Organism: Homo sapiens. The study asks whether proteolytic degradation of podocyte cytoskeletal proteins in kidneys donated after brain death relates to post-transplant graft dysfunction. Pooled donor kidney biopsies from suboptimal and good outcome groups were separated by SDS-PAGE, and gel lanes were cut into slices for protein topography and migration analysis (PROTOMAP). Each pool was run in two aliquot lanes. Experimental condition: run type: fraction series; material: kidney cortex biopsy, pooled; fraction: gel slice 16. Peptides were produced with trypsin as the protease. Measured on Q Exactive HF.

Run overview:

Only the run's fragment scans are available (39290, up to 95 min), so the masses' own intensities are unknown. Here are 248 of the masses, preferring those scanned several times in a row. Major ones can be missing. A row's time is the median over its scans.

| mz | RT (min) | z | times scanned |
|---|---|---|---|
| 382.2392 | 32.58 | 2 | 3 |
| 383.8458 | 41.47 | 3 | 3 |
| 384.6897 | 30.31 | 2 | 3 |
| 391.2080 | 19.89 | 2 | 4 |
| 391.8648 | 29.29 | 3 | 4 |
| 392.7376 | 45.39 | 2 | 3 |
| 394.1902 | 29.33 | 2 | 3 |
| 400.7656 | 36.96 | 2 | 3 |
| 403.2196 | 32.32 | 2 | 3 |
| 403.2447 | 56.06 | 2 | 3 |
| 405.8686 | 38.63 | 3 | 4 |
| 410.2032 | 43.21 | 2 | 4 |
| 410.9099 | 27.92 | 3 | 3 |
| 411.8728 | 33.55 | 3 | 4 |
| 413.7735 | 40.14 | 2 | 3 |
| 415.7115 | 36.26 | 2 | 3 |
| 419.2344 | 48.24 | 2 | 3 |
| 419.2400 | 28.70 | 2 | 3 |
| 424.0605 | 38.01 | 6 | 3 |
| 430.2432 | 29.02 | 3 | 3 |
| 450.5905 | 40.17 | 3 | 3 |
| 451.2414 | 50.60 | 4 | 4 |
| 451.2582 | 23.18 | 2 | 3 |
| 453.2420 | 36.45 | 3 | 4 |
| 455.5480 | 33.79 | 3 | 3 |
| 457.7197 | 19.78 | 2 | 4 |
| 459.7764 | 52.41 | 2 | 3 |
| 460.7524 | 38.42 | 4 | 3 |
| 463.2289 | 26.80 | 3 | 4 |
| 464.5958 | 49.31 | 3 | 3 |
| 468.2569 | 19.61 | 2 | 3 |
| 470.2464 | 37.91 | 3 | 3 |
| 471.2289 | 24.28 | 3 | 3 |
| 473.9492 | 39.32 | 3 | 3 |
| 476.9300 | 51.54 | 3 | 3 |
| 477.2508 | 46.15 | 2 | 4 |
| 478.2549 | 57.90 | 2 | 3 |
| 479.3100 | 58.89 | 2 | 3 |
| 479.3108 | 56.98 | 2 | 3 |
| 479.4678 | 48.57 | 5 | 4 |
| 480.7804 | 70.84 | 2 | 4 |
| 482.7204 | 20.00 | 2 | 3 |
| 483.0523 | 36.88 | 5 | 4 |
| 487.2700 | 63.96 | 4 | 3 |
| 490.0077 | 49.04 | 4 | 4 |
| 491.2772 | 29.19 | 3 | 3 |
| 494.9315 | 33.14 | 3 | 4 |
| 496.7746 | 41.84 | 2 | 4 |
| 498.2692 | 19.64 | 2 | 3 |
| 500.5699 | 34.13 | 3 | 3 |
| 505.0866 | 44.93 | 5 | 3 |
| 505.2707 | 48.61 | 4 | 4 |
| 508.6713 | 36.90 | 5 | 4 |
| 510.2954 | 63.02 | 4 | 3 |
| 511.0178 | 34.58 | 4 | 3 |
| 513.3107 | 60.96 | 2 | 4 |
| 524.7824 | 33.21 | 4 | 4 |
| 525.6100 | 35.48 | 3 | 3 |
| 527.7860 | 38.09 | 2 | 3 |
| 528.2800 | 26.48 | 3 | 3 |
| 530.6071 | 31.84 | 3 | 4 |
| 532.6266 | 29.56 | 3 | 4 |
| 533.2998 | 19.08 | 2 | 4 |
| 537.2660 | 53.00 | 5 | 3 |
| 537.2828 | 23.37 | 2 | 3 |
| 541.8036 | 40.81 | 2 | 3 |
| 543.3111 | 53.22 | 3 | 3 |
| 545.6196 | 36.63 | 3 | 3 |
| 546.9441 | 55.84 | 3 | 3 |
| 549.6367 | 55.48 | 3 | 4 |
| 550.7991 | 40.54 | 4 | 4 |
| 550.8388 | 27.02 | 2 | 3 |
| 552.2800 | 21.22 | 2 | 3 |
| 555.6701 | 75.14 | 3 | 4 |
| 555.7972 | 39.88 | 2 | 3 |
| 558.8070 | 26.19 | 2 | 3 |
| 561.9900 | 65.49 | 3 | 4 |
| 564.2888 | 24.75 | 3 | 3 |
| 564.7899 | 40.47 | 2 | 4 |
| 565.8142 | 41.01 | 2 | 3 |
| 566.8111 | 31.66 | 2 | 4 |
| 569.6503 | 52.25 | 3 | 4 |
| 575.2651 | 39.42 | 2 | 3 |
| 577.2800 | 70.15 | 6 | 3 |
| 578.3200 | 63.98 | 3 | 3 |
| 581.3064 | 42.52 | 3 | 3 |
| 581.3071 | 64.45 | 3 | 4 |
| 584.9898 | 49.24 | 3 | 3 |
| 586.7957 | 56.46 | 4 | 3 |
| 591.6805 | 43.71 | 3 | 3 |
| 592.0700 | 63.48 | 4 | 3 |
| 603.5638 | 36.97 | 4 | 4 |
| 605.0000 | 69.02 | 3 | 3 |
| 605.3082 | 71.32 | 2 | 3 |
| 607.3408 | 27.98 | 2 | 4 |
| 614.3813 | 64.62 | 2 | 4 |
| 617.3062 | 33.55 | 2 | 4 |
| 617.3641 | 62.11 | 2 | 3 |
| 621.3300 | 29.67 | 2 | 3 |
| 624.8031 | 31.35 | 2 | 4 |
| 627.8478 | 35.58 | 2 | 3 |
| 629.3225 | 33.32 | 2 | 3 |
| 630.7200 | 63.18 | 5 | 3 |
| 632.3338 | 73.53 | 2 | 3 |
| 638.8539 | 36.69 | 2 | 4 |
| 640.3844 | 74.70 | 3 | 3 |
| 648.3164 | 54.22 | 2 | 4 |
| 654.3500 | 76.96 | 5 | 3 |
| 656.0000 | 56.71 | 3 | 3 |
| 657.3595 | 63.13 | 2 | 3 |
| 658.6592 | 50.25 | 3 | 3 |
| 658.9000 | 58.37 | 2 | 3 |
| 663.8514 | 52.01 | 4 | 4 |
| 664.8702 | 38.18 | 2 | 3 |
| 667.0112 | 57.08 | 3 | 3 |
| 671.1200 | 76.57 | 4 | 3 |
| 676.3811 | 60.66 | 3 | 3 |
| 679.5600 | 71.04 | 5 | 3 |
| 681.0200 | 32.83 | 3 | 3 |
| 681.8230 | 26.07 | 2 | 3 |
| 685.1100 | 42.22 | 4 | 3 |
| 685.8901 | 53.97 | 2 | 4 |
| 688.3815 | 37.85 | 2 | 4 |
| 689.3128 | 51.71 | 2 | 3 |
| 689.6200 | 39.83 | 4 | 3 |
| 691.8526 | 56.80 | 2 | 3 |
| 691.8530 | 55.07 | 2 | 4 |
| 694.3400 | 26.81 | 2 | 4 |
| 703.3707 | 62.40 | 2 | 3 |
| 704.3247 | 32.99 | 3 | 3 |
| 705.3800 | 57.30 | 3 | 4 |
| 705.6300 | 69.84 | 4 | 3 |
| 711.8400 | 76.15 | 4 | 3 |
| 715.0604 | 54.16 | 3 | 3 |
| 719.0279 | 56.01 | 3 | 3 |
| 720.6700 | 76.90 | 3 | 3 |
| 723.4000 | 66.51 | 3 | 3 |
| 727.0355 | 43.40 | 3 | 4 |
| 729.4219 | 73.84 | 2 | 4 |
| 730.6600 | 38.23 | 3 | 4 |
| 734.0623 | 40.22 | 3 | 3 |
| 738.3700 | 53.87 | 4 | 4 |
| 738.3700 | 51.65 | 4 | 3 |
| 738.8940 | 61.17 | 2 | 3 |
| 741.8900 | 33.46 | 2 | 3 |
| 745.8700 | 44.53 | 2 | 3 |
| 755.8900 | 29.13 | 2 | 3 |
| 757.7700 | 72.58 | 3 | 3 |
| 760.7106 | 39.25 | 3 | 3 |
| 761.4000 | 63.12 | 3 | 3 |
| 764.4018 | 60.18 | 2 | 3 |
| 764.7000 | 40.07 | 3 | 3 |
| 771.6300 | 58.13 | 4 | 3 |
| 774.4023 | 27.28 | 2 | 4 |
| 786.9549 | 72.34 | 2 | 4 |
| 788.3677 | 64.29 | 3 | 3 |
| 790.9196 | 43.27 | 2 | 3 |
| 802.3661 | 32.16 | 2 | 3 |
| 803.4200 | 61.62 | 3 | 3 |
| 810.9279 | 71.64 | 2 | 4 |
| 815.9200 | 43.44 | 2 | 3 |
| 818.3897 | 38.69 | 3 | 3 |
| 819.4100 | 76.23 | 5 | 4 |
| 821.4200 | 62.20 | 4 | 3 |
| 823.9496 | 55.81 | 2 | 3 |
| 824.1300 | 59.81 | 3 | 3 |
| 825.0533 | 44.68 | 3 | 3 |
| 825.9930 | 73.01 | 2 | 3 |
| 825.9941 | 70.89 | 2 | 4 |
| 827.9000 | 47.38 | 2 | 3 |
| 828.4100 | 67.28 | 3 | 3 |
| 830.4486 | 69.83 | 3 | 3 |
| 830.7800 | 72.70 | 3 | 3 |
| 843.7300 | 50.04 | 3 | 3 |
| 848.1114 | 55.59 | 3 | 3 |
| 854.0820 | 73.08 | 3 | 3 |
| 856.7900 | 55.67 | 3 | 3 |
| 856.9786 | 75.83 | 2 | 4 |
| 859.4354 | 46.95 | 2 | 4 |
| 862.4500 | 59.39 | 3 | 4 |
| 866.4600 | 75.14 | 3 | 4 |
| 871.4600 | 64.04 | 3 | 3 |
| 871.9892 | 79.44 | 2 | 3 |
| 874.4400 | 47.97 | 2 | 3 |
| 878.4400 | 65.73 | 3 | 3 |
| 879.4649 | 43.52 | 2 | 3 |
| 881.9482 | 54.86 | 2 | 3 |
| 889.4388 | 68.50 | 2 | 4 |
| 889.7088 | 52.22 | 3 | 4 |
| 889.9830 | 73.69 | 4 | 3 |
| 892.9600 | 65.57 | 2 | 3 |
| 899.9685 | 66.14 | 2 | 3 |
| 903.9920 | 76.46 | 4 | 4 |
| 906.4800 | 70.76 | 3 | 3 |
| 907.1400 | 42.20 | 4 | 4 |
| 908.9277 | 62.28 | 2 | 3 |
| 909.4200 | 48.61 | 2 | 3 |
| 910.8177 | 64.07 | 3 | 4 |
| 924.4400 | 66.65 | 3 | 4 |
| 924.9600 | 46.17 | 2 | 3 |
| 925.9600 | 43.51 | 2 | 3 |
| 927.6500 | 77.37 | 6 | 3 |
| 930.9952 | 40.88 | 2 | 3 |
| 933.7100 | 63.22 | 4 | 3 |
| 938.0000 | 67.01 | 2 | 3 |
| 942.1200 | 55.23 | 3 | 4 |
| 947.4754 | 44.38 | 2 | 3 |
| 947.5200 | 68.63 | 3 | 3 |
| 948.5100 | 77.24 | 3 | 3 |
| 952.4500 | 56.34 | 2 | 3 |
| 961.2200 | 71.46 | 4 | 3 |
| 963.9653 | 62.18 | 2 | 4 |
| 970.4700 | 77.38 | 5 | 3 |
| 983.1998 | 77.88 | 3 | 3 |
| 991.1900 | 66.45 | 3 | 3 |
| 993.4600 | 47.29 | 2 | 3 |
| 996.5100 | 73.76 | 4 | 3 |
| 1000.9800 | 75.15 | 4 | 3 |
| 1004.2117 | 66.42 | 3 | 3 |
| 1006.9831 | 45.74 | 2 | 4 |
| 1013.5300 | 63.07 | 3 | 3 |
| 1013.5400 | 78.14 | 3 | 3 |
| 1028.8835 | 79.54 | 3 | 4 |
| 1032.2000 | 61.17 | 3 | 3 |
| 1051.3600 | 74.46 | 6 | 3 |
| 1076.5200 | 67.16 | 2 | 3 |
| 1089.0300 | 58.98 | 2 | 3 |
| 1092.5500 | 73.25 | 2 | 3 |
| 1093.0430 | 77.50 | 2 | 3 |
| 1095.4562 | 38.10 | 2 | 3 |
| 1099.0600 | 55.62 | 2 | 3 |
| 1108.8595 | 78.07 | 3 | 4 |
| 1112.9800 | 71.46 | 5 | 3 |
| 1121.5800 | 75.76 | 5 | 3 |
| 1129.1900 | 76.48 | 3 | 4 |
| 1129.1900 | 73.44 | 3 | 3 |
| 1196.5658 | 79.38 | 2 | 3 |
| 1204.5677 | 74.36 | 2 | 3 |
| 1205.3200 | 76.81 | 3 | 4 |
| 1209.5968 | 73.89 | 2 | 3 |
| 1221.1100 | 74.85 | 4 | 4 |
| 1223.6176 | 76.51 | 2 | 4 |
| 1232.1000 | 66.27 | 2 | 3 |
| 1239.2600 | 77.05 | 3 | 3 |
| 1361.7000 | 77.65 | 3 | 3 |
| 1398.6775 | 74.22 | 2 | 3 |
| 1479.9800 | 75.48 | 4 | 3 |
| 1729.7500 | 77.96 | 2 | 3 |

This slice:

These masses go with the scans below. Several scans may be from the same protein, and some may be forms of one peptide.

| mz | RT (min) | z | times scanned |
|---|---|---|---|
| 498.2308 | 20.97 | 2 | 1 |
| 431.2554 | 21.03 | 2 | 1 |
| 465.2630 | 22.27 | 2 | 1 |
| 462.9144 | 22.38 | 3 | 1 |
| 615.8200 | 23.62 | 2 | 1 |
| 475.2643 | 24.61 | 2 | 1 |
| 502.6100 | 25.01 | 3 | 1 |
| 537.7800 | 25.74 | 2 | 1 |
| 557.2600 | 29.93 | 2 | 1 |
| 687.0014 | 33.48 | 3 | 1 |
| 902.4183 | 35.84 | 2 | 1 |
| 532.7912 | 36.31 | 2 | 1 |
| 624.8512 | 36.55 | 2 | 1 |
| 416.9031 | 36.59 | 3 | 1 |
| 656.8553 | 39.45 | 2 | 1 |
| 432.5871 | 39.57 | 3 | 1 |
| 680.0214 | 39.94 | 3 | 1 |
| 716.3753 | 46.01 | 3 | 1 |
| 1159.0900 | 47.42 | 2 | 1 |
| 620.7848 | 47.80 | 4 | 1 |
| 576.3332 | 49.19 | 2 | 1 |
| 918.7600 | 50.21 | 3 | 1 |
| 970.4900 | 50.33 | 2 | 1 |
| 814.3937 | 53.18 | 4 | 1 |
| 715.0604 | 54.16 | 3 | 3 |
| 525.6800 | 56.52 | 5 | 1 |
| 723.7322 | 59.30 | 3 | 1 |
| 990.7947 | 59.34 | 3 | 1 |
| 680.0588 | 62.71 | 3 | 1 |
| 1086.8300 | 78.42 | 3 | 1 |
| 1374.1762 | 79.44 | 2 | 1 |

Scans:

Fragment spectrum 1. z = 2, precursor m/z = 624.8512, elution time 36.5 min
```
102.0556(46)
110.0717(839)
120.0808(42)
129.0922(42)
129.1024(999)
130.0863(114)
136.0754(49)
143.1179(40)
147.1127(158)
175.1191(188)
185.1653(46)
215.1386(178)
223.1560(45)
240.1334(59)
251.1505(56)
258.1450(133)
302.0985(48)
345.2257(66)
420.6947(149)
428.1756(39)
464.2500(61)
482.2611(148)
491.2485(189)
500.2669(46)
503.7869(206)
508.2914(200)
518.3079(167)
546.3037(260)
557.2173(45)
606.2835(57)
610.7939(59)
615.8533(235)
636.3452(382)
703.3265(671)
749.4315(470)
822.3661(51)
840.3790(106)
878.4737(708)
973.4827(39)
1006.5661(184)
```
Assigned peaks: y1 +R = 175.1191, y3 +GI = 345.2257, y4 +Y = 508.2914, y5 +Q = 636.3452, y6 +I = 749.4315, y7 +E = 878.4737, y8 +K = 1006.5661, y8++ = 503.7869, b4 = 500.2669, b4-H2O = 482.2611, a1 = 102.0556, a2 = 215.1386, parent-H2O++ = 615.8533, int(KE-H2O) = 240.1334, int(KE) = 258.1450, immonium Y = 136.0754
Possible peptides:
1. ELKEIQYGIR	very high

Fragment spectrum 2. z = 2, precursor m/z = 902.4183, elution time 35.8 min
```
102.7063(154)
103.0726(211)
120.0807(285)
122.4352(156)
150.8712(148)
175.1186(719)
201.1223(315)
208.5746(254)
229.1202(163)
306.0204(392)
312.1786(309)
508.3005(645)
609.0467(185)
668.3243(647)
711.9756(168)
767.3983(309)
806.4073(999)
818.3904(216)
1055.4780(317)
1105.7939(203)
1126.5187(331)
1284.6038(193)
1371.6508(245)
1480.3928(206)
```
Assigned peaks: y1 +R = 175.1186, y2 +H = 312.1786, y4 +PV = 508.3005, y5 +C[+57.0215] = 668.3243, y6 +V = 767.3983, y8 +C[+57.0215]Q = 1055.4780, y9 +A = 1126.5187, y11 +GT = 1284.6038, y12 +S = 1371.6508, b2 +EV = 229.1202, a2 = 201.1223, immonium F = 120.0807
Possible peptides:
1. EVFGSGTAC[+57.0215]QVC[+57.0215]PVHR	very high

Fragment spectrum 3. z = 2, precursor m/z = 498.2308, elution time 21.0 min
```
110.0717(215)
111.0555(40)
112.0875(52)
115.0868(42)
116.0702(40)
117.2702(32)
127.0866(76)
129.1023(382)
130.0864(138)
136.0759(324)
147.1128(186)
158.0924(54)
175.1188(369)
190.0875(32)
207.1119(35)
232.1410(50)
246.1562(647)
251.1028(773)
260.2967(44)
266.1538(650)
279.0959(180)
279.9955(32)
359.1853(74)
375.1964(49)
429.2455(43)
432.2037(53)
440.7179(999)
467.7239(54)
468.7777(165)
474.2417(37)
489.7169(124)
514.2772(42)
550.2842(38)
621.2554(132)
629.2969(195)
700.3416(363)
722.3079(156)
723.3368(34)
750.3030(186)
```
Assigned peaks: y1 +R = 175.1188, y2 +A = 246.1562, y3 +E = 375.1964, y4++ +R = 266.1538, y6++ +AD = 359.1853, y7++ +Y = 440.7179, b2 +DY = 279.0959, b5 +ADR = 621.2554, b6 +E = 750.3030, y1-NH3 = 158.0924, y4-NH3 = 514.2772, y5-NH3 = 629.2969, y6-NH3 = 700.3416, y7-NH3++ = 432.2037, a2 = 251.1028, a6 = 722.3079, parent-NH3++ = 489.7169, immonium R-NH3 = 112.0875, immonium Y = 136.0759
Possible peptides:
1. DYADREAR	very high

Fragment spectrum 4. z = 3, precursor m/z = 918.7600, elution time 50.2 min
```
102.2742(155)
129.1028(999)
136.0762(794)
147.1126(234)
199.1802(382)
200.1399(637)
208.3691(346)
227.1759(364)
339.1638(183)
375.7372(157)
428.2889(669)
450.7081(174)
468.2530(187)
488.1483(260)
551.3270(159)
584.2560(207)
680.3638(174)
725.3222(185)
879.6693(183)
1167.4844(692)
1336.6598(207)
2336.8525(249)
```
Assigned peaks: none made
Possible peptides: no confident match

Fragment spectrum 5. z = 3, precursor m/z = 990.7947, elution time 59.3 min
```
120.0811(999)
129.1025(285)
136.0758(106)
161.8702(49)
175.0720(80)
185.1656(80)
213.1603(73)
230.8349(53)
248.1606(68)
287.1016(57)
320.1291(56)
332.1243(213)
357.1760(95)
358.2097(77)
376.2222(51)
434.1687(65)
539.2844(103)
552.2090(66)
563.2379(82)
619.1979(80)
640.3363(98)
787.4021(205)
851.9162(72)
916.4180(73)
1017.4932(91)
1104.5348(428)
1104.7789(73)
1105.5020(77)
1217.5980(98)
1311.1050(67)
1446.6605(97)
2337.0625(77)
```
Assigned peaks: y2 +TK = 248.1606, y3 +Q = 376.2222, y4 +Y = 539.2844, y5 +T = 640.3363, y6 +F = 787.4021, y8 +TE = 1017.4932, y9 +S = 1104.5348, y10 +I = 1217.5980, y12 +ND = 1446.6605, y14++ +KQ = 851.9162, y22++ = 1311.1050, y1-H2O = 129.1025, y3-H2O = 358.2097, b3-H2O = 332.1243, b6-NH3 = 619.1979, a2 = 175.0720, int(GND) = 287.1016, int(IEN) = 357.1760, int(FGND) = 434.1687, immonium F = 120.0811, immonium Y = 136.0758
Possible peptides:
1. DSFGNDYIENLKQNDISTEFTYQTK	high

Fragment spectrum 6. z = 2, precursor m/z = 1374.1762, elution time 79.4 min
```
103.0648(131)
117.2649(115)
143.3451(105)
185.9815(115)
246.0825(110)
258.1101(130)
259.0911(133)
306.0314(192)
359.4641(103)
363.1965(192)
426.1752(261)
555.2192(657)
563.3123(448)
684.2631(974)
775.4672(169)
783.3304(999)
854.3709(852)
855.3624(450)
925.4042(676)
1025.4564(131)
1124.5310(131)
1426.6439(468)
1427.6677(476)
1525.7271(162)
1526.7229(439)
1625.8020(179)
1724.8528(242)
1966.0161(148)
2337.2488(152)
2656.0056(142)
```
Assigned peaks: y3 +TSR = 363.1965, y5 +SL = 563.3123, y7 +LV = 775.4672, y13 = 1426.6439, y14 +V = 1525.7271, b3 +[-17.0265]-QWQ = 426.1752, b4 +E = 555.2192, b5 +E = 684.2631, b6 +V = 783.3304, b7 +A = 854.3709, b8 +A = 925.4042, int(QE) = 258.1101, int(EE) = 259.0911
Possible peptides:
1. [-17.0265]-QWQEEVAAVVVVGSC[+57.0215]MTDLVSLTSR	high

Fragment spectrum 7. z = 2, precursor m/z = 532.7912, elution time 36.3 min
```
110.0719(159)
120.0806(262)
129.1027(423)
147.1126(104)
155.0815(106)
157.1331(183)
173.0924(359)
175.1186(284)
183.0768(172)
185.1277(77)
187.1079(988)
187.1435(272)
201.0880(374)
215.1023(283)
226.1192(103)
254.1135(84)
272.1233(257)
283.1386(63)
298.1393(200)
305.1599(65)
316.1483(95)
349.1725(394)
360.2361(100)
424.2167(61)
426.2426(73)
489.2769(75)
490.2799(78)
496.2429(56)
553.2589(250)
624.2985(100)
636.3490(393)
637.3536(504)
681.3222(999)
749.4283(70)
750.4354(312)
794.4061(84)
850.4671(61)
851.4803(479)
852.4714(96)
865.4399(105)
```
Assigned peaks: y1 +R = 175.1186, y3 +GK = 360.2361, y4 +E = 489.2769, y5 +F = 636.3490, y6 +L = 749.4283, y7 +T = 850.4671, b2 +DV = 215.1023, b3 +T = 316.1483, b3-H2O = 298.1393, a2 = 187.1079, immonium F = 120.0806
Possible peptides:
1. DVTLFEGKR	very high

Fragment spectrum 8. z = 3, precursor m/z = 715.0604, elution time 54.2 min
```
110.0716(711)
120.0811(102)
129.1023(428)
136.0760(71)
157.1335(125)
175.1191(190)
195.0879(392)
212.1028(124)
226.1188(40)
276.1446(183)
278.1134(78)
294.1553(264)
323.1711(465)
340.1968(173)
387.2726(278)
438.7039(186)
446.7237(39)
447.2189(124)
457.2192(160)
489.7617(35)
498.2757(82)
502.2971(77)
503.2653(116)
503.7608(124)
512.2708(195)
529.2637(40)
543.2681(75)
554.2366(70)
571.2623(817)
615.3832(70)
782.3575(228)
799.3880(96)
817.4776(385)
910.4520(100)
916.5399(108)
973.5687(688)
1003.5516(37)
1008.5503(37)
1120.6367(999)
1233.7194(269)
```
Assigned peaks: y1 +R = 175.1191, y3 +IV = 387.2726, y4 +D = 502.2971, y5 +L = 615.3832, y7 +TT = 817.4776, y8 +V = 916.5399, y9 +G = 973.5687, y10 +F = 1120.6367, y11 +I = 1233.7194, y18++ = 1003.5516, b2 +HG = 195.0879, b3 +V = 294.1553, b4 +Y = 457.2192, b5 +N = 571.2623, b7 +PN = 782.3575, b8 +K = 910.4520, b9++ +I = 512.2708, b3-H2O = 276.1446, b5-NH3 = 554.2366, b8-H2O++ = 446.7237, b8-NH3++ = 447.2189, b9-H2O++ = 503.2653, b9-NH3++ = 503.7608, a5 = 543.2681, int(NP) = 212.1028, int(YN) = 278.1134, int(PNK) = 340.1968, immonium H = 110.0716, immonium F = 120.0811, immonium Y = 136.0760
Possible peptides:
1. HGVYNPNKIFGVTTLDIVR	very high

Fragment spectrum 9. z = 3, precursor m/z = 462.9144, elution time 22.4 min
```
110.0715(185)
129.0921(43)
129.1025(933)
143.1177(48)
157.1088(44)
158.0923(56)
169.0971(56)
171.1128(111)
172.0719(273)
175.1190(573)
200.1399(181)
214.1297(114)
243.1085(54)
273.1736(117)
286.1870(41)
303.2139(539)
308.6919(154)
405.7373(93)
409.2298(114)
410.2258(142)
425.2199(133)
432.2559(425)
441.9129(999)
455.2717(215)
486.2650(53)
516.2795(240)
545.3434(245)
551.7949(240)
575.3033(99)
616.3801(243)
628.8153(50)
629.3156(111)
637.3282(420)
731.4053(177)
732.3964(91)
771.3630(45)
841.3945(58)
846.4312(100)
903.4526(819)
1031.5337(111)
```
Assigned peaks: y1 +R = 175.1190, y2 +K = 303.2139, y3 +E = 432.2559, y4 +L = 545.3434, y4++ = 273.1736, y5 +A = 616.3801, y5++ = 308.6919, y6 +D = 731.4053, y7 +D = 846.4312, y8 +G = 903.4526, y9++ +K = 516.2795, y10++ +A = 551.7949, y12++ +GN = 637.3282, y12+++ = 425.2199, b2 +IG = 171.1128, b8 = 771.3630, y1-H2O = 157.1088, y1-NH3 = 158.0923, y2-NH3 = 286.1870, y12-NH3++ = 628.8153, a2 = 143.1177, int(GN) = 172.0719, int(AK) = 200.1399, int(GNA) = 243.1085
Possible peptides:
1. IGNAKGDDALEKR	very high

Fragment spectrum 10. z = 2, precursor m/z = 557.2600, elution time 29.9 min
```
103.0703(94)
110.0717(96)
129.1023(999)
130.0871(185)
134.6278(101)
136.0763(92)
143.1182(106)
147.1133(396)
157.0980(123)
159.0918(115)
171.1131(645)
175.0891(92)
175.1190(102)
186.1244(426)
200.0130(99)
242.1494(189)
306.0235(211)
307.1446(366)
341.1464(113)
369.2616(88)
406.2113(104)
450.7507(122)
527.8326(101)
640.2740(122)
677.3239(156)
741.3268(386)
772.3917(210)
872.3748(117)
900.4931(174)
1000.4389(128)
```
Assigned peaks: y1 +K = 147.1133, y2 +C[+57.0215] = 307.1446, y3 +V = 406.2113, y5 +SM[+15.9949] = 640.2740, y6 +T = 741.3268, y7 +M = 872.3748, y9 +GA = 1000.4389, b2 +LG = 171.1131, b3 +A = 242.1494, y1-H2O = 129.1023, y1-NH3 = 130.0871, a2 = 143.1182
Possible peptides:
1. LGAMTSM[+15.9949]VC[+57.0215]K	very high

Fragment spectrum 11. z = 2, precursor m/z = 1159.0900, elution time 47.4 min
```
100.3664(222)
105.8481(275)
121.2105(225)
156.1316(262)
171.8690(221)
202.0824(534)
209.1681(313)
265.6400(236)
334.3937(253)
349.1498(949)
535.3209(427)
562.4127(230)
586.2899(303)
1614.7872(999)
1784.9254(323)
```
Assigned peaks: y4 = 535.3209, y15 = 1614.7872, y17 +AV = 1784.9254, b2 +SN = 202.0824, b3 +F = 349.1498, b6-H2O = 586.2899
Possible peptides:
1. SNFIAAVSVQAAGTQSSYPYKK	low

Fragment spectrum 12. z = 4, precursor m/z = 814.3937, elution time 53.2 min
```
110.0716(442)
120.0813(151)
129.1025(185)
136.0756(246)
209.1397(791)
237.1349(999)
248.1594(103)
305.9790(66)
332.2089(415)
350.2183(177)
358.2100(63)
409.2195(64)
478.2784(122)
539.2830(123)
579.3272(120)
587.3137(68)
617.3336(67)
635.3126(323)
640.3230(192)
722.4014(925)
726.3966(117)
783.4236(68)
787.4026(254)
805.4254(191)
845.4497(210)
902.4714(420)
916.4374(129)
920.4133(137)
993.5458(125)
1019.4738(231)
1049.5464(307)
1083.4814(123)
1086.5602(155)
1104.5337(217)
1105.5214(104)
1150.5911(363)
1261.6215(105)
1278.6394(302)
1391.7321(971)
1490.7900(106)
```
Compared with scan 5, this peptide measures about 284.18 Da heavier. The peaks in common include scan 5's y2, y4, y5, y6 and y9.
Assigned peaks: y2 +TK = 248.1594, y4 +YQ = 539.2830, y5 +T = 640.3230, y6 +F = 787.4026, y7 +E = 916.4374, y9 +ST = 1104.5337, y18++ = 1086.5602, b9 = 920.4133, b10 +Y = 1083.4814, b18++ = 1019.4738, y3-H2O = 358.2100, a2 = 129.1025, immonium F = 120.0813, immonium Y = 136.0756
Possible peptides:
1. VGKDSFGNDYIENLKQNDISTEFTYQTK	high
Another precursor seems to contribute: HVLQTFGPIPEFSR (2+, m/z 814.43): b2 = 237.1349, b3 = 350.2183, y3 = 409.2195, b4 = 478.2784, b5 = 579.3272, y5 = 635.3126, b6 = 726.3966, y7 = 845.4497, y8 = 902.4714, y9 = 1049.5464, y10 = 1150.5911, y12 = 1391.7321

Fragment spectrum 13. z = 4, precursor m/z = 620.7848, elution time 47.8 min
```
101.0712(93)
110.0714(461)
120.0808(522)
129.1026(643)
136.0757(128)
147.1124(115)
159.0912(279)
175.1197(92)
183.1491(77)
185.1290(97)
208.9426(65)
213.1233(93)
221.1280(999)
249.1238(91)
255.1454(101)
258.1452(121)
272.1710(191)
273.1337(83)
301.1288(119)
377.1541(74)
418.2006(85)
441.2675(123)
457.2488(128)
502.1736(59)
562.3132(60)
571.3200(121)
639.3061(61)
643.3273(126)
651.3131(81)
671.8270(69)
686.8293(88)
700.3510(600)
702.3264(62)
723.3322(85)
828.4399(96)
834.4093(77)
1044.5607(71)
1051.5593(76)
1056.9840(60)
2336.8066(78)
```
Assigned peaks: y1 +R = 175.1197, y2 +P = 272.1710, y4 +GQ = 457.2488, y5 +W = 643.3273, y6 +G = 700.3510, y7 +K = 828.4399, y11++ = 686.8293, b2 +TF = 249.1238, y2-NH3 = 255.1454, y17-H2O++ = 1056.9840, a2 = 221.1280, int(WN-CO) = 273.1337, int(WN) = 301.1288, immonium Q = 101.0712, immonium H = 110.0714, immonium F = 120.0808, immonium W = 159.0912
Possible peptides:
1. TFTDHM[+15.9949]LM[+15.9949]VEWNDKGWGQPR	high

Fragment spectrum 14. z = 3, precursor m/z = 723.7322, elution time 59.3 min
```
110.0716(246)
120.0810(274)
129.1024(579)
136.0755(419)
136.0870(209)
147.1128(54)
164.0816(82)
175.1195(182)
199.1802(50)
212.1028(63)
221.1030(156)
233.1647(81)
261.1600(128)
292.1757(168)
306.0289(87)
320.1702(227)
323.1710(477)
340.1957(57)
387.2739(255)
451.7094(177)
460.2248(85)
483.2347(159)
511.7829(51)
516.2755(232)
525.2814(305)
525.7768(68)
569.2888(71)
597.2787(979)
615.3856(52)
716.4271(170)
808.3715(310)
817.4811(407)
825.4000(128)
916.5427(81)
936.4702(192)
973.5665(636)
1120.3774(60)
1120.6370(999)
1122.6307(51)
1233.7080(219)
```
Relative to scan 8, this peptide measures about 26.02 Da heavier. Shared peaks include that scan's y1, y3, y5, y7, y8, y9, y10 and y11. Moved by the same mass: scan 8's b2 to 221.1030, b3 to 320.1702, b4 to 483.2347, b5 to 597.2787, b7 to 808.3715.
Assigned peaks: y1 +R = 175.1195, y3 +IV = 387.2739, y5 +LD = 615.3856, y6 +T = 716.4271, y7 +T = 817.4811, y8 +V = 916.5427, y9 +G = 973.5665, y10 +F = 1120.6370, y11 +I = 1233.7080, b1 +[+26.0157]-H = 164.0816, b2 +G = 221.1030, b3 +V = 320.1702, b4 +Y = 483.2347, b5 +N = 597.2787, b7 +PN = 808.3715, b8 +K = 936.4702, b9++ +I = 525.2814, b8-NH3++ = 460.2248, b9-H2O++ = 516.2755, a1 = 136.0870, a3 = 292.1757, int(NP) = 212.1028, int(IF-CO) = 233.1647, int(IF) = 261.1600, int(PNK) = 340.1957, immonium H = 110.0716, immonium F = 120.0810, immonium Y = 136.0755
Possible peptides:
1. [+26.0157]-HGVYNPNKIFGVTTLDIVR	high

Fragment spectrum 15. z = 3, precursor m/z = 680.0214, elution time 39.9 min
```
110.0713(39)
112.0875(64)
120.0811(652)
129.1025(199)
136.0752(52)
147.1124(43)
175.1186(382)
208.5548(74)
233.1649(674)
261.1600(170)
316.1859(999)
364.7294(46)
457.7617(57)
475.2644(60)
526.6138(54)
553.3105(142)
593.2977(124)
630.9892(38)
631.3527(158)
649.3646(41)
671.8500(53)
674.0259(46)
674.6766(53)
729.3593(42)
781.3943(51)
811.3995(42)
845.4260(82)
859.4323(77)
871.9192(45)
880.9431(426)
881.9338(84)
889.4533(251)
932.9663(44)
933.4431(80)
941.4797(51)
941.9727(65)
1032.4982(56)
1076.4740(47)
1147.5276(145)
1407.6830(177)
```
Assigned peaks: y1 +R = 175.1186, y6++ = 316.1859, y10++ = 553.3105, y16++ = 889.4533, b2 +FI = 261.1600, b8 = 933.4431, b9 +V = 1032.4982, b12 +FID = 1407.6830, y7-NH3 = 729.3593, y16-NH3++ = 880.9431, b16-H2O++ = 845.4260, a2 = 233.1649, parent-H2O+++ = 674.0259, immonium R-NH3 = 112.0875, immonium F = 120.0811
Possible peptides:
1. FIAENSRDVFIDSGGVRR	high

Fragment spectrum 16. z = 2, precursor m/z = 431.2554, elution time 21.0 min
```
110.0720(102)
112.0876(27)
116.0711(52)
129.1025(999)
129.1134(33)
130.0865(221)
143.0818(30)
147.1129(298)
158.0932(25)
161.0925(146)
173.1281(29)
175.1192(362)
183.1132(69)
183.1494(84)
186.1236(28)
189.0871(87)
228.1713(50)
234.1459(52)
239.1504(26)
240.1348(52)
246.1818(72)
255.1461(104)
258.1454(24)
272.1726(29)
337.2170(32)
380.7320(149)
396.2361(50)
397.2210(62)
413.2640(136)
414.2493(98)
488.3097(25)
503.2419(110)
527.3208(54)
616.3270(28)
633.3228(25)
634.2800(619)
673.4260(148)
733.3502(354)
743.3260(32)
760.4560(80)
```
Assigned peaks: y1 +K = 147.1129, y2 +V = 246.1818, y4 +EL = 488.3097, y6 +GK = 673.4260, y6++ = 337.2170, y7 +S = 760.4560, y7++ = 380.7320, b2 +TS = 189.0871, b5 +GKE = 503.2419, b6 +L = 616.3270, y1-H2O = 129.1025, y1-NH3 = 130.0865, y2-H2O = 228.1713, a2 = 161.0925
Possible peptides:
1. TSGKELVK	very high

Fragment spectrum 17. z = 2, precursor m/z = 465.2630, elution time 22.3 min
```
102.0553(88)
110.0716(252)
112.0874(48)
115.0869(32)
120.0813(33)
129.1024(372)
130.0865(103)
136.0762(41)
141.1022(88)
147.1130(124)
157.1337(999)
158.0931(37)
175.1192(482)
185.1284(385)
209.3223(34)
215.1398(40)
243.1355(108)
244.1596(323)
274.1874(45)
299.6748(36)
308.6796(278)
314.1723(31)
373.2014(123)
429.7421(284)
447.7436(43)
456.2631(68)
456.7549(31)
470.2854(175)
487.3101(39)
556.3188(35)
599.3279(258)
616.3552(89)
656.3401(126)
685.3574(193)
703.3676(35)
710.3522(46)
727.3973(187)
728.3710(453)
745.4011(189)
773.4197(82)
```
Assigned peaks: y1 +R = 175.1192, y2 +V = 274.1874, y4 +GR = 487.3101, y4++ = 244.1596, y5 +E = 616.3552, y5++ = 308.6796, y6 +E = 745.4011, y6++ = 373.2014, y7++ +L = 429.7421, b2 +AL = 185.1284, b3 +E = 314.1723, b6 +EGR = 656.3401, y1-NH3 = 158.0931, y4-NH3 = 470.2854, y5-NH3 = 599.3279, y5-H2O++ = 299.6748, y6-H2O = 727.3973, y6-NH3 = 728.3710, a2 = 157.1337, parent-H2O++ = 456.2631, parent-NH3++ = 456.7549, int(LE-CO) = 215.1398, int(LE) = 243.1355, immonium E = 102.0553, immonium R-NH3 = 112.0874
Possible peptides:
1. ALEEGRVR	very high

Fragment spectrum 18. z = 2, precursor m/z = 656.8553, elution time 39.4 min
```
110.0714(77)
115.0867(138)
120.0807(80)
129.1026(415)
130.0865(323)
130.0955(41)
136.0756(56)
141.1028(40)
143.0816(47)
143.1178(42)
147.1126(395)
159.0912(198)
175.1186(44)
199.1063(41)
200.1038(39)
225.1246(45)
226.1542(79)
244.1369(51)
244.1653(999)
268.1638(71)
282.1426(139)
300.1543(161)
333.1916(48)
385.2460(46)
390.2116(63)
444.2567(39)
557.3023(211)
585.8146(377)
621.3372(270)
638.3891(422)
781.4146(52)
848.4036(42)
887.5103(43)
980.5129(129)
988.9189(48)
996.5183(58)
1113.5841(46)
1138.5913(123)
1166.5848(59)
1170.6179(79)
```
Assigned peaks: y1 +K = 147.1126, y2 +W = 333.1916, y3 +G = 390.2116, y7 = 887.5103, y7++ = 444.2567, y9 +PE = 1113.5841, y9++ = 557.3023, y10 +G = 1170.6179, y10++ = 585.8146, y11++ +A = 621.3372, b2 +AA = 143.0816, b3 +G = 200.1038, b10 = 980.5129, b11 +W = 1166.5848, y1-H2O = 129.1026, y1-NH3 = 130.0865, a2 = 115.0867, a11 = 1138.5913, immonium W = 159.0912
Possible peptides:
1. AAGPELRVEGWK	very high

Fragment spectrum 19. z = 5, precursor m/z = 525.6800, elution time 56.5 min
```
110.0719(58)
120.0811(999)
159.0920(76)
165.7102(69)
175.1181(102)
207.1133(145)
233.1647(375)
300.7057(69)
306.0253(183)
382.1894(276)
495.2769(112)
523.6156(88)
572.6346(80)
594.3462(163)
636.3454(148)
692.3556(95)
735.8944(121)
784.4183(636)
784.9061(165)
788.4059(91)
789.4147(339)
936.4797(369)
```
Assigned peaks: y1 +R = 175.1181, y5 = 636.3454, y12++ = 735.8944, y13++ +P = 784.4183, b3 +LMH = 382.1894, b4 +L = 495.2769, b5 +V = 594.3462, immonium H = 110.0719, immonium F = 120.0811
Possible peptides:
1. LMHLVVESFPSYRDVTLFEGKR at M+1	high

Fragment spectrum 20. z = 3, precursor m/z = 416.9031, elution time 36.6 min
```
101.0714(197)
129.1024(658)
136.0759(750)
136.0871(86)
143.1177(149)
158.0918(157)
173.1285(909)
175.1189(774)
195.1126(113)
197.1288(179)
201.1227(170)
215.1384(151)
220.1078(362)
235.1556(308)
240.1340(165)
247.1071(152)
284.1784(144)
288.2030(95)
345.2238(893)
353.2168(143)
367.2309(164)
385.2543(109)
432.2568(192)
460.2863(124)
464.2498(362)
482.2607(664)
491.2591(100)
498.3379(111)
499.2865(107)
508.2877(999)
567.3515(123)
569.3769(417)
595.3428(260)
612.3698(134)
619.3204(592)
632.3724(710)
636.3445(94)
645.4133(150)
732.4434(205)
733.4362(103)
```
Same neutral mass as scan 1, in a different charge state and at about the same time. Shared peaks include scan 1's y1, y3, y4 and y5.
Assigned peaks: y1 +R = 175.1189, y2 +I = 288.2030, y3 +G = 345.2238, y4 +Y = 508.2877, y5 +Q = 636.3445, y1-NH3 = 158.0918, y4-NH3 = 491.2591, y5-NH3 = 619.3204, b3-H2O = 353.2168, b4-H2O = 482.2607, b5-H2O = 595.3428, a2 = 215.1384, int(KEIQ) = 499.2865, immonium Q = 101.0714, immonium Y = 136.0759
Possible peptides:
1. ELKEIQYGIR	very high

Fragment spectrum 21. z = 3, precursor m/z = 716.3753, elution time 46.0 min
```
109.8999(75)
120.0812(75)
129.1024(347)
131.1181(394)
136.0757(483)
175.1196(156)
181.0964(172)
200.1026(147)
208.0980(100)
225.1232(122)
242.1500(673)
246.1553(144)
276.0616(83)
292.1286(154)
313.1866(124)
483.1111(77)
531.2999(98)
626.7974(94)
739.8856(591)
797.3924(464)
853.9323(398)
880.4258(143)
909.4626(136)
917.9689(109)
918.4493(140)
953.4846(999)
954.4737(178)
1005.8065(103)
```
Assigned peaks: y1 +R = 175.1196, y2 +A = 246.1553, y4 +RE = 531.2999, y7 +YAD = 880.4258, y10++ +EKD = 626.7974, y12++ +LI = 739.8856, y13++ +D = 797.3924, y14++ +L = 853.9323, y15++ +Q = 917.9689, y16++ +A = 953.4846, b2 +LQ = 242.1500, b3 +A = 313.1866, y15-NH3++ = 909.4626, b2-NH3 = 225.1232, int(QA) = 200.1026, immonium Y = 136.0757
Possible peptides:
1. LQAQLDLIEKDYADREAR	very high

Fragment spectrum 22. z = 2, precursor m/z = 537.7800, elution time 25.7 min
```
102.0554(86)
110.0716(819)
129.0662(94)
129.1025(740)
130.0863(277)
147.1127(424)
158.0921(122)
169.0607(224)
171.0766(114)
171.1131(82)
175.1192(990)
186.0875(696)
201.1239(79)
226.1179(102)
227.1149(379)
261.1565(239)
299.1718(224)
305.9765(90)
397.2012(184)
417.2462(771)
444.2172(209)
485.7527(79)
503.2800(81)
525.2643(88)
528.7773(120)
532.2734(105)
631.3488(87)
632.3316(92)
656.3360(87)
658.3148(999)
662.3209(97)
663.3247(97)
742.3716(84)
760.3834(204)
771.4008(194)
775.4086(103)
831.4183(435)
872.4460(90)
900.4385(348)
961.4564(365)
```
Assigned peaks: y1 +R = 175.1192, y3 +LE = 417.2462, y4 +D = 532.2734, y6 +EV = 760.3834, y7 +A = 831.4183, b4 = 444.2172, b6 +VD = 658.3148, b7 +L = 771.4008, b8 +E = 900.4385, y1-NH3 = 158.0921, y6-H2O = 742.3716, y8-NH3++ = 485.7527, b2-NH3 = 227.1149, a8 = 872.4460, parent-H2O++ = 528.7773, immonium E = 102.0554
Possible peptides:
1. SRAEVDLER	very high

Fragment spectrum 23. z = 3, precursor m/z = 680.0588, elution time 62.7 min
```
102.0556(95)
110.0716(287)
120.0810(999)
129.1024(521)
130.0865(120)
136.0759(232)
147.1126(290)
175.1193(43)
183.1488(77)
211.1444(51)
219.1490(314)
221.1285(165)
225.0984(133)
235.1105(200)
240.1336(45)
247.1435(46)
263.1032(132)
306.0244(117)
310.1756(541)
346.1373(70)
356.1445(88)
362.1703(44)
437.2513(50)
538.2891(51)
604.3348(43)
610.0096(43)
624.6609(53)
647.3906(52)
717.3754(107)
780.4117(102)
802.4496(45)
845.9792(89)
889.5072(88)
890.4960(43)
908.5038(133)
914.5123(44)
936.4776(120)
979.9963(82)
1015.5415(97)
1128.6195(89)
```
Assigned peaks: y1 +K = 147.1126, y2 +Y = 310.1756, y4 +LD = 538.2891, y6 +EL = 780.4117, y7 +K = 908.5038, y14++ = 845.9792, y15++ +H = 914.5123, y15+++ = 610.0096, b2 +LP = 211.1444, b6 = 647.3906, b8 +LE = 889.5072, y1-H2O = 129.1024, y1-NH3 = 130.0865, y7-H2O = 890.4960, a2 = 183.1488, int(HSVL) = 437.2513, immonium E = 102.0556, immonium H = 110.0716, immonium Y = 136.0759
Possible peptides:
1. LPHSVLLEIQKELLDYK	very high

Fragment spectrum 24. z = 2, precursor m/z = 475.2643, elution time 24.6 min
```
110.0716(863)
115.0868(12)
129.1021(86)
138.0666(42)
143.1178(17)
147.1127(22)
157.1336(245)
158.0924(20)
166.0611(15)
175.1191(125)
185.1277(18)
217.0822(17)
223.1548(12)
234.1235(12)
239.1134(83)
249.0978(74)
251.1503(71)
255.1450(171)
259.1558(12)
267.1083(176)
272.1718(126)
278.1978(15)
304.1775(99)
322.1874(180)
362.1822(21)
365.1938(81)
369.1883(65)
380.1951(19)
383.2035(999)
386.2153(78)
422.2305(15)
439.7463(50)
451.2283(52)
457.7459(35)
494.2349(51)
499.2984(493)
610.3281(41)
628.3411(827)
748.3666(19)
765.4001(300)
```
Assigned peaks: y1 +R = 175.1191, y2 +P = 272.1718, y3 +N = 386.2153, y4 +L = 499.2984, y5 +E = 628.3411, y6 +H = 765.4001, y6++ = 383.2035, y7++ +L = 439.7463, b2 +AL = 185.1277, b3 +H = 322.1874, b4 +E = 451.2283, y1-NH3 = 158.0924, y2-NH3 = 255.1450, y3-NH3 = 369.1883, y5-H2O = 610.3281, y6-NH3 = 748.3666, b3-H2O = 304.1775, a2 = 157.1336, int(LH-CO) = 223.1548, int(HE-CO) = 239.1134, int(HE-H2O) = 249.0978, int(LH) = 251.1503, int(HE) = 267.1083, int(LHE-H2O) = 362.1822, int(LHE) = 380.1951, int(HELN) = 494.2349, immonium H = 110.0716
Possible peptides:
1. ALHELNPR	very high

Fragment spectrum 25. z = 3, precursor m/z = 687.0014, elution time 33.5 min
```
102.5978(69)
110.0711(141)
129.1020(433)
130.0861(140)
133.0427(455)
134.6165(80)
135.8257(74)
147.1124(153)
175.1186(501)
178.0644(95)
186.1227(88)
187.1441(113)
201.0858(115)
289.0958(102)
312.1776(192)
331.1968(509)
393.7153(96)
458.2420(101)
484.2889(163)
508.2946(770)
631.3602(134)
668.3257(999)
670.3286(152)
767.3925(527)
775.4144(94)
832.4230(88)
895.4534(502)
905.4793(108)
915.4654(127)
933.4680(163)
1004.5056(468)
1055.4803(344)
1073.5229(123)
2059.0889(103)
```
Relative to scan 2, the neutral mass is about 255.16 Da heavier. The peaks in common include that scan's y1, y2, y4, y5, y6 and y8. Shifted by that mass: scan 2's b2 to 484.2889 (b4 here).
Assigned peaks: y1 +R = 175.1186, y2 +H = 312.1776, y4 +PV = 508.2946, y5 +C[+57.0215] = 668.3257, y6 +V = 767.3925, y7 +Q = 895.4534, y8 +C[+57.0215] = 1055.4803, b4 = 484.2889, b5 +F = 631.3602, b7 +GS = 775.4144, b8 +G = 832.4230, b9 +T = 933.4680, b10 +A = 1004.5056, b9-H2O = 915.4654, b9-H2O++ = 458.2420, a9 = 905.4793, int(C[+57.0215]Q) = 289.0958, immonium H = 110.0711, immonium C(cam) = 133.0427
Possible peptides:
1. VREVFGSGTAC[+57.0215]QVC[+57.0215]PVHR	very high

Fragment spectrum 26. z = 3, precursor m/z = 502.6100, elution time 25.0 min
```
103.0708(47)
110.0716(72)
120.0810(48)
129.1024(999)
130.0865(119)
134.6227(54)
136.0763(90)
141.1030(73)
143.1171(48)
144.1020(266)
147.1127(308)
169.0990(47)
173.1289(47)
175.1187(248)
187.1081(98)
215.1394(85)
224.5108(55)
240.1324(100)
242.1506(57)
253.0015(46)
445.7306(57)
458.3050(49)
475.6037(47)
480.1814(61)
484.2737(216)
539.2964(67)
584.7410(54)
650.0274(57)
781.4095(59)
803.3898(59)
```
Assigned peaks: none made
Possible peptides: no reliable match

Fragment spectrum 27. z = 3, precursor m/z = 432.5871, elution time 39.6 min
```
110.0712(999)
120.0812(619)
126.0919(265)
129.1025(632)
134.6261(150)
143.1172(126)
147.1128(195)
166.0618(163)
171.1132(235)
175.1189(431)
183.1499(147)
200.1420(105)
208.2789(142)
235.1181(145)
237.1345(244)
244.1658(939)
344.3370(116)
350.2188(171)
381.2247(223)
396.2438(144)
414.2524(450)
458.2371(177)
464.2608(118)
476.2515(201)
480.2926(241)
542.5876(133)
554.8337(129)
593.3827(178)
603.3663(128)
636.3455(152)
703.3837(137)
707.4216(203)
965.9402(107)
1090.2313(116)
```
Assigned peaks: y1 +K = 147.1128, y2 +P = 244.1658, y3 +H = 381.2247, y4 +V = 480.2926, y5 +I = 593.3827, y6 +N = 707.4216, b1 +[+42.0106]-K = 171.1132, b4 +FGT = 476.2515, b6 +IN = 703.3837, y1-H2O = 129.1025, b4-H2O = 458.2371, a1 = 143.1172, int(HP) = 235.1181, int(VH) = 237.1345, int(IVH) = 350.2188, int(NIVH) = 464.2608, immonium H = 110.0712, immonium F = 120.0812
Possible peptides:
1. [+42.0106]-KFGTINIVHPK	high

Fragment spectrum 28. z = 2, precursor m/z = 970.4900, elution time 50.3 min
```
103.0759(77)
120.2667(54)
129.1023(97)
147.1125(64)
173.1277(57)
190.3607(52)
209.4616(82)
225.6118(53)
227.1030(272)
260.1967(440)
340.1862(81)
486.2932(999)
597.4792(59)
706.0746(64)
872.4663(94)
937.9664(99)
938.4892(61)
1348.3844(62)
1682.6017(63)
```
Assigned peaks: y1 +K = 147.1125, y2 +L = 260.1967, y4 +PE = 486.2932, y8 = 872.4663, y1-H2O = 129.1023, int(PE) = 227.1030, int(IPE) = 340.1862
Possible peptides:
1. VSSFEEKM[+15.9949]ISDAIPELK at M+1	high

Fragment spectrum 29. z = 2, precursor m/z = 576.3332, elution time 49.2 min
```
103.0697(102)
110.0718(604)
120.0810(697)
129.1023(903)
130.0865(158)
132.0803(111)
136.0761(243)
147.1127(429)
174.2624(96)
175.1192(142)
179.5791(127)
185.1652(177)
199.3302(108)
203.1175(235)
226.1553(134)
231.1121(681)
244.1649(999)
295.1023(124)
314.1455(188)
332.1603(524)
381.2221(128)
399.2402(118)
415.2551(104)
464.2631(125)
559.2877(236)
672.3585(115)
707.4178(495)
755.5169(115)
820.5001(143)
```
Against scan 27, this peptide measures about 144.09 Da lighter. Shared peaks include that scan's y1, y2, y3 and y6. Moved by the same mass: that scan's b4 to 332.1603 (b3 here), b6 to 559.2877 (b5 here).
Assigned peaks: y1 +K = 147.1127, y2 +P = 244.1649, y3 +H = 381.2221, y6 +NIV = 707.4178, y7 +I = 820.5001, b2 +[+26.0157]-FG = 231.1121, b3 +T = 332.1603, b5 +IN = 559.2877, y1-H2O = 129.1023, y1-NH3 = 130.0865, y2-H2O = 226.1553, b3-H2O = 314.1455, a2 = 203.1175, int(NIVH) = 464.2631, immonium H = 110.0718, immonium F = 120.0810
Possible peptides:
1. [+26.0157]-FGTINIVHPK	high

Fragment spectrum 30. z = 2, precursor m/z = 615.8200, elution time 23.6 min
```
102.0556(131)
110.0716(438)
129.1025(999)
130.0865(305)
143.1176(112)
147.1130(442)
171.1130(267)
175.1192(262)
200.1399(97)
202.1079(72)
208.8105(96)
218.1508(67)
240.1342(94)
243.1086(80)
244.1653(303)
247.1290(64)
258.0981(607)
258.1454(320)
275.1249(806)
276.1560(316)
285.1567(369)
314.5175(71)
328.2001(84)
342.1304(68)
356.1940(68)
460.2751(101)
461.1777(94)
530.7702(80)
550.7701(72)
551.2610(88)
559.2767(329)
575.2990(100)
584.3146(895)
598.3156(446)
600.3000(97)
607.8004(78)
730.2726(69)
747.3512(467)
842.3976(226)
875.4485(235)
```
Compared with scan 9, the neutral mass is about 156.10 Da lighter. The peaks in common include scan 9's b2. Shifted by that mass: scan 9's y2 to 147.1130 (y1 here), y3 to 276.1560 (y2 here), y5 to 460.2751 (y4 here), y6 to 575.2990 (y5 here), y8 to 747.3512 (y7 here).
Assigned peaks: y1 +K = 147.1130, y2 +E = 276.1560, y4 +AL = 460.2751, y5 +D = 575.2990, y7 +GD = 747.3512, y8 +K = 875.4485, y10++ +NA = 530.7702, y11++ +G = 559.2767, b2 +IG = 171.1130, b3 +N = 285.1567, b4 +A = 356.1940, b9 = 842.3976, y1-H2O = 129.1025, y1-NH3 = 130.0865, y2-H2O = 258.1454, y11-NH3++ = 550.7701, a2 = 143.1176, a4 = 328.2001, int(GNA) = 243.1086, immonium E = 102.0556
Possible peptides:
1. IGNAKGDDALEK	very high

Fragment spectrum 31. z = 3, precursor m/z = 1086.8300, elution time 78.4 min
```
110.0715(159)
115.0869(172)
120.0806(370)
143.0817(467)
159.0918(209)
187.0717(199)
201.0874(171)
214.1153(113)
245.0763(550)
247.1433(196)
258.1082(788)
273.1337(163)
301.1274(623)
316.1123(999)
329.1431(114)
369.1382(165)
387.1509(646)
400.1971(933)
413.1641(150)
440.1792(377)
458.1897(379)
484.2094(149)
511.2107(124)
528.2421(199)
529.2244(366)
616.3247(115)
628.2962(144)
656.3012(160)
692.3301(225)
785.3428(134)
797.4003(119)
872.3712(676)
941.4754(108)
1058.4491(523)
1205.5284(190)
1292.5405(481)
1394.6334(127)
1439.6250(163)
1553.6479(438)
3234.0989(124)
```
Assigned peaks: y4 = 528.2421, y5 +Q = 656.3012, y6 +E = 785.3428, y7 +S = 872.3712, y8 +W = 1058.4491, y9 +F = 1205.5284, y10 +S = 1292.5405, y11 +F = 1439.6250, y12 +N = 1553.6479, b2 +AA = 143.0817, b3 +D = 258.1082, b4 +E = 387.1509, b5 +A = 458.1897, b6 +A = 529.2244, b7 +V = 628.2962, b4-H2O = 369.1382, b5-H2O = 440.1792, b6-H2O = 511.2107, a2 = 115.0869, int(AD) = 187.0717, int(EA) = 201.0874, int(DE) = 245.0763, int(VF) = 247.1433, int(NW-CO) = 273.1337, int(NW) = 301.1274, int(ADE) = 316.1123, int(VNW) = 400.1971, immonium H = 110.0715, immonium F = 120.0806, immonium W = 159.0918
Possible peptides:
1. AADEAAVNWVFVTDTLNFSFWSEQDEHK at M+2	low
2. AADEAAVN[+0.9840]WVFVTDTLNFSFWSEQDEHK at M+1	low

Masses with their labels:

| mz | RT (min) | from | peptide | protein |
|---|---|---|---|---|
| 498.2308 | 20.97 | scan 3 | DYADREAR | FN3K |
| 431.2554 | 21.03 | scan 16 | TSGKELVK | TEFM |
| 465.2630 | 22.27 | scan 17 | ALEEGRVR | BCAT2 |
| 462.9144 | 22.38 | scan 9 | IGNAKGDDALEKR | PSAT1 |
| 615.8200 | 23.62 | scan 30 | IGNAKGDDALEK | PSAT1 |
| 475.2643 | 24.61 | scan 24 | ALHELNPR | QNG1 |
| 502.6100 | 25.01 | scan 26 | unlabelled | - |
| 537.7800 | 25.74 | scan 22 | SRAEVDLER | GMPR |
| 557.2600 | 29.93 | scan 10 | LGAMTSM[+15.9949]VC[+57.0215]K | RBKS |
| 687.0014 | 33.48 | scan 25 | VREVFGSGTAC[+57.0215]QVC[+57.0215]PVHR | BCAT2 |
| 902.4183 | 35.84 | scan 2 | EVFGSGTAC[+57.0215]QVC[+57.0215]PVHR | BCAT2 |
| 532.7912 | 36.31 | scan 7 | DVTLFEGKR | QNG1 |
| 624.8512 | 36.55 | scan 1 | ELKEIQYGIR | BCAT2 |
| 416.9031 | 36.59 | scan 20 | ELKEIQYGIR | BCAT2 |
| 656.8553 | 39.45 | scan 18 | AAGPELRVEGWK | QNG1 |
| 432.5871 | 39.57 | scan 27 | [+42.0106]-KFGTINIVHPK | PSAT1 |
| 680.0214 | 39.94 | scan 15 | FIAENSRDVFIDSGGVRR | QNG1 |
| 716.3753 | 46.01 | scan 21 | LQAQLDLIEKDYADREAR | FN3K |
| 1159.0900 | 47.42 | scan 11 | SNFIAAVSVQAAGTQSSYPYKK (uncertain) | RBKS, if the peptide is right |
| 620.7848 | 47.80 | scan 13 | TFTDHM[+15.9949]LM[+15.9949]VEWNDKGWGQPR | BCAT2 |
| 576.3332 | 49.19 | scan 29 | [+26.0157]-FGTINIVHPK | PSAT1 |
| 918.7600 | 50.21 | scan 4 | unlabelled | - |
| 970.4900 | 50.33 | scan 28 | VSSFEEKM[+15.9949]ISDAIPELK at M+1 | MDH2 |
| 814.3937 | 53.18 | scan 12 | VGKDSFGNDYIENLKQNDISTEFTYQTK | RBKS |
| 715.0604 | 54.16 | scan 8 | HGVYNPNKIFGVTTLDIVR | MDH2 |
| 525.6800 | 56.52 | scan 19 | LMHLVVESFPSYRDVTLFEGKR at M+1 | QNG1 |
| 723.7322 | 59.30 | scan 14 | [+26.0157]-HGVYNPNKIFGVTTLDIVR | MDH2 |
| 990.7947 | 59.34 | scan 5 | DSFGNDYIENLKQNDISTEFTYQTK | RBKS |
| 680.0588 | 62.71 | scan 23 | LPHSVLLEIQKELLDYK | PSAT1 |
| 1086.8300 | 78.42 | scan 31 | AADEAAVNWVFVTDTLNFSFWSEQDEHK at M+2 (uncertain) | QNG1 |
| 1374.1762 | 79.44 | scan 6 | [-17.0265]-QWQEEVAAVVVVGSC[+57.0215]MTDLVSLTSR | RBKS |

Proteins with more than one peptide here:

- Scans 1, 2, 13, 17, 20 and 25: 5 peptides of Branched-chain-amino-acid aminotransferase, mitochondrial (BCAT2, O15382). These scans cover residues 60-79, 326-349 and 375-384 of its 392 residues.
- Scans 3 and 21: 2 peptides of Fructosamine-3-kinase (FN3K, Q9H479). These scans cover residues 173-190 of its 309 residues.
- Scans 5, 6, 10 and 12: 4 peptides of Ribokinase (RBKS, Q9H477). These scans cover residues 10-34 and 65-102 of its 322 residues. Scan 11 may belong here too.
- Scans 7, 15, 18, 19, 24 and 31: 6 peptides of Queuosine 5'-phosphate N-glycosylase/hydrolase (QNG1, Q5T6V5). These scans cover residues 13-30, 39-86 and 181-202 of its 341 residues.
- Scans 8, 14 and 28: 2 peptides of Malate dehydrogenase, mitochondrial (MDH2, P40926). These scans cover residues 158-176 and 308-324 of its 338 residues.
- Scans 9, 23, 27, 29 and 30: 5 peptides of Phosphoserine aminotransferase (PSAT1, Q9Y617). These scans cover residues 17-33, 117-127 and 307-319 of its 370 residues.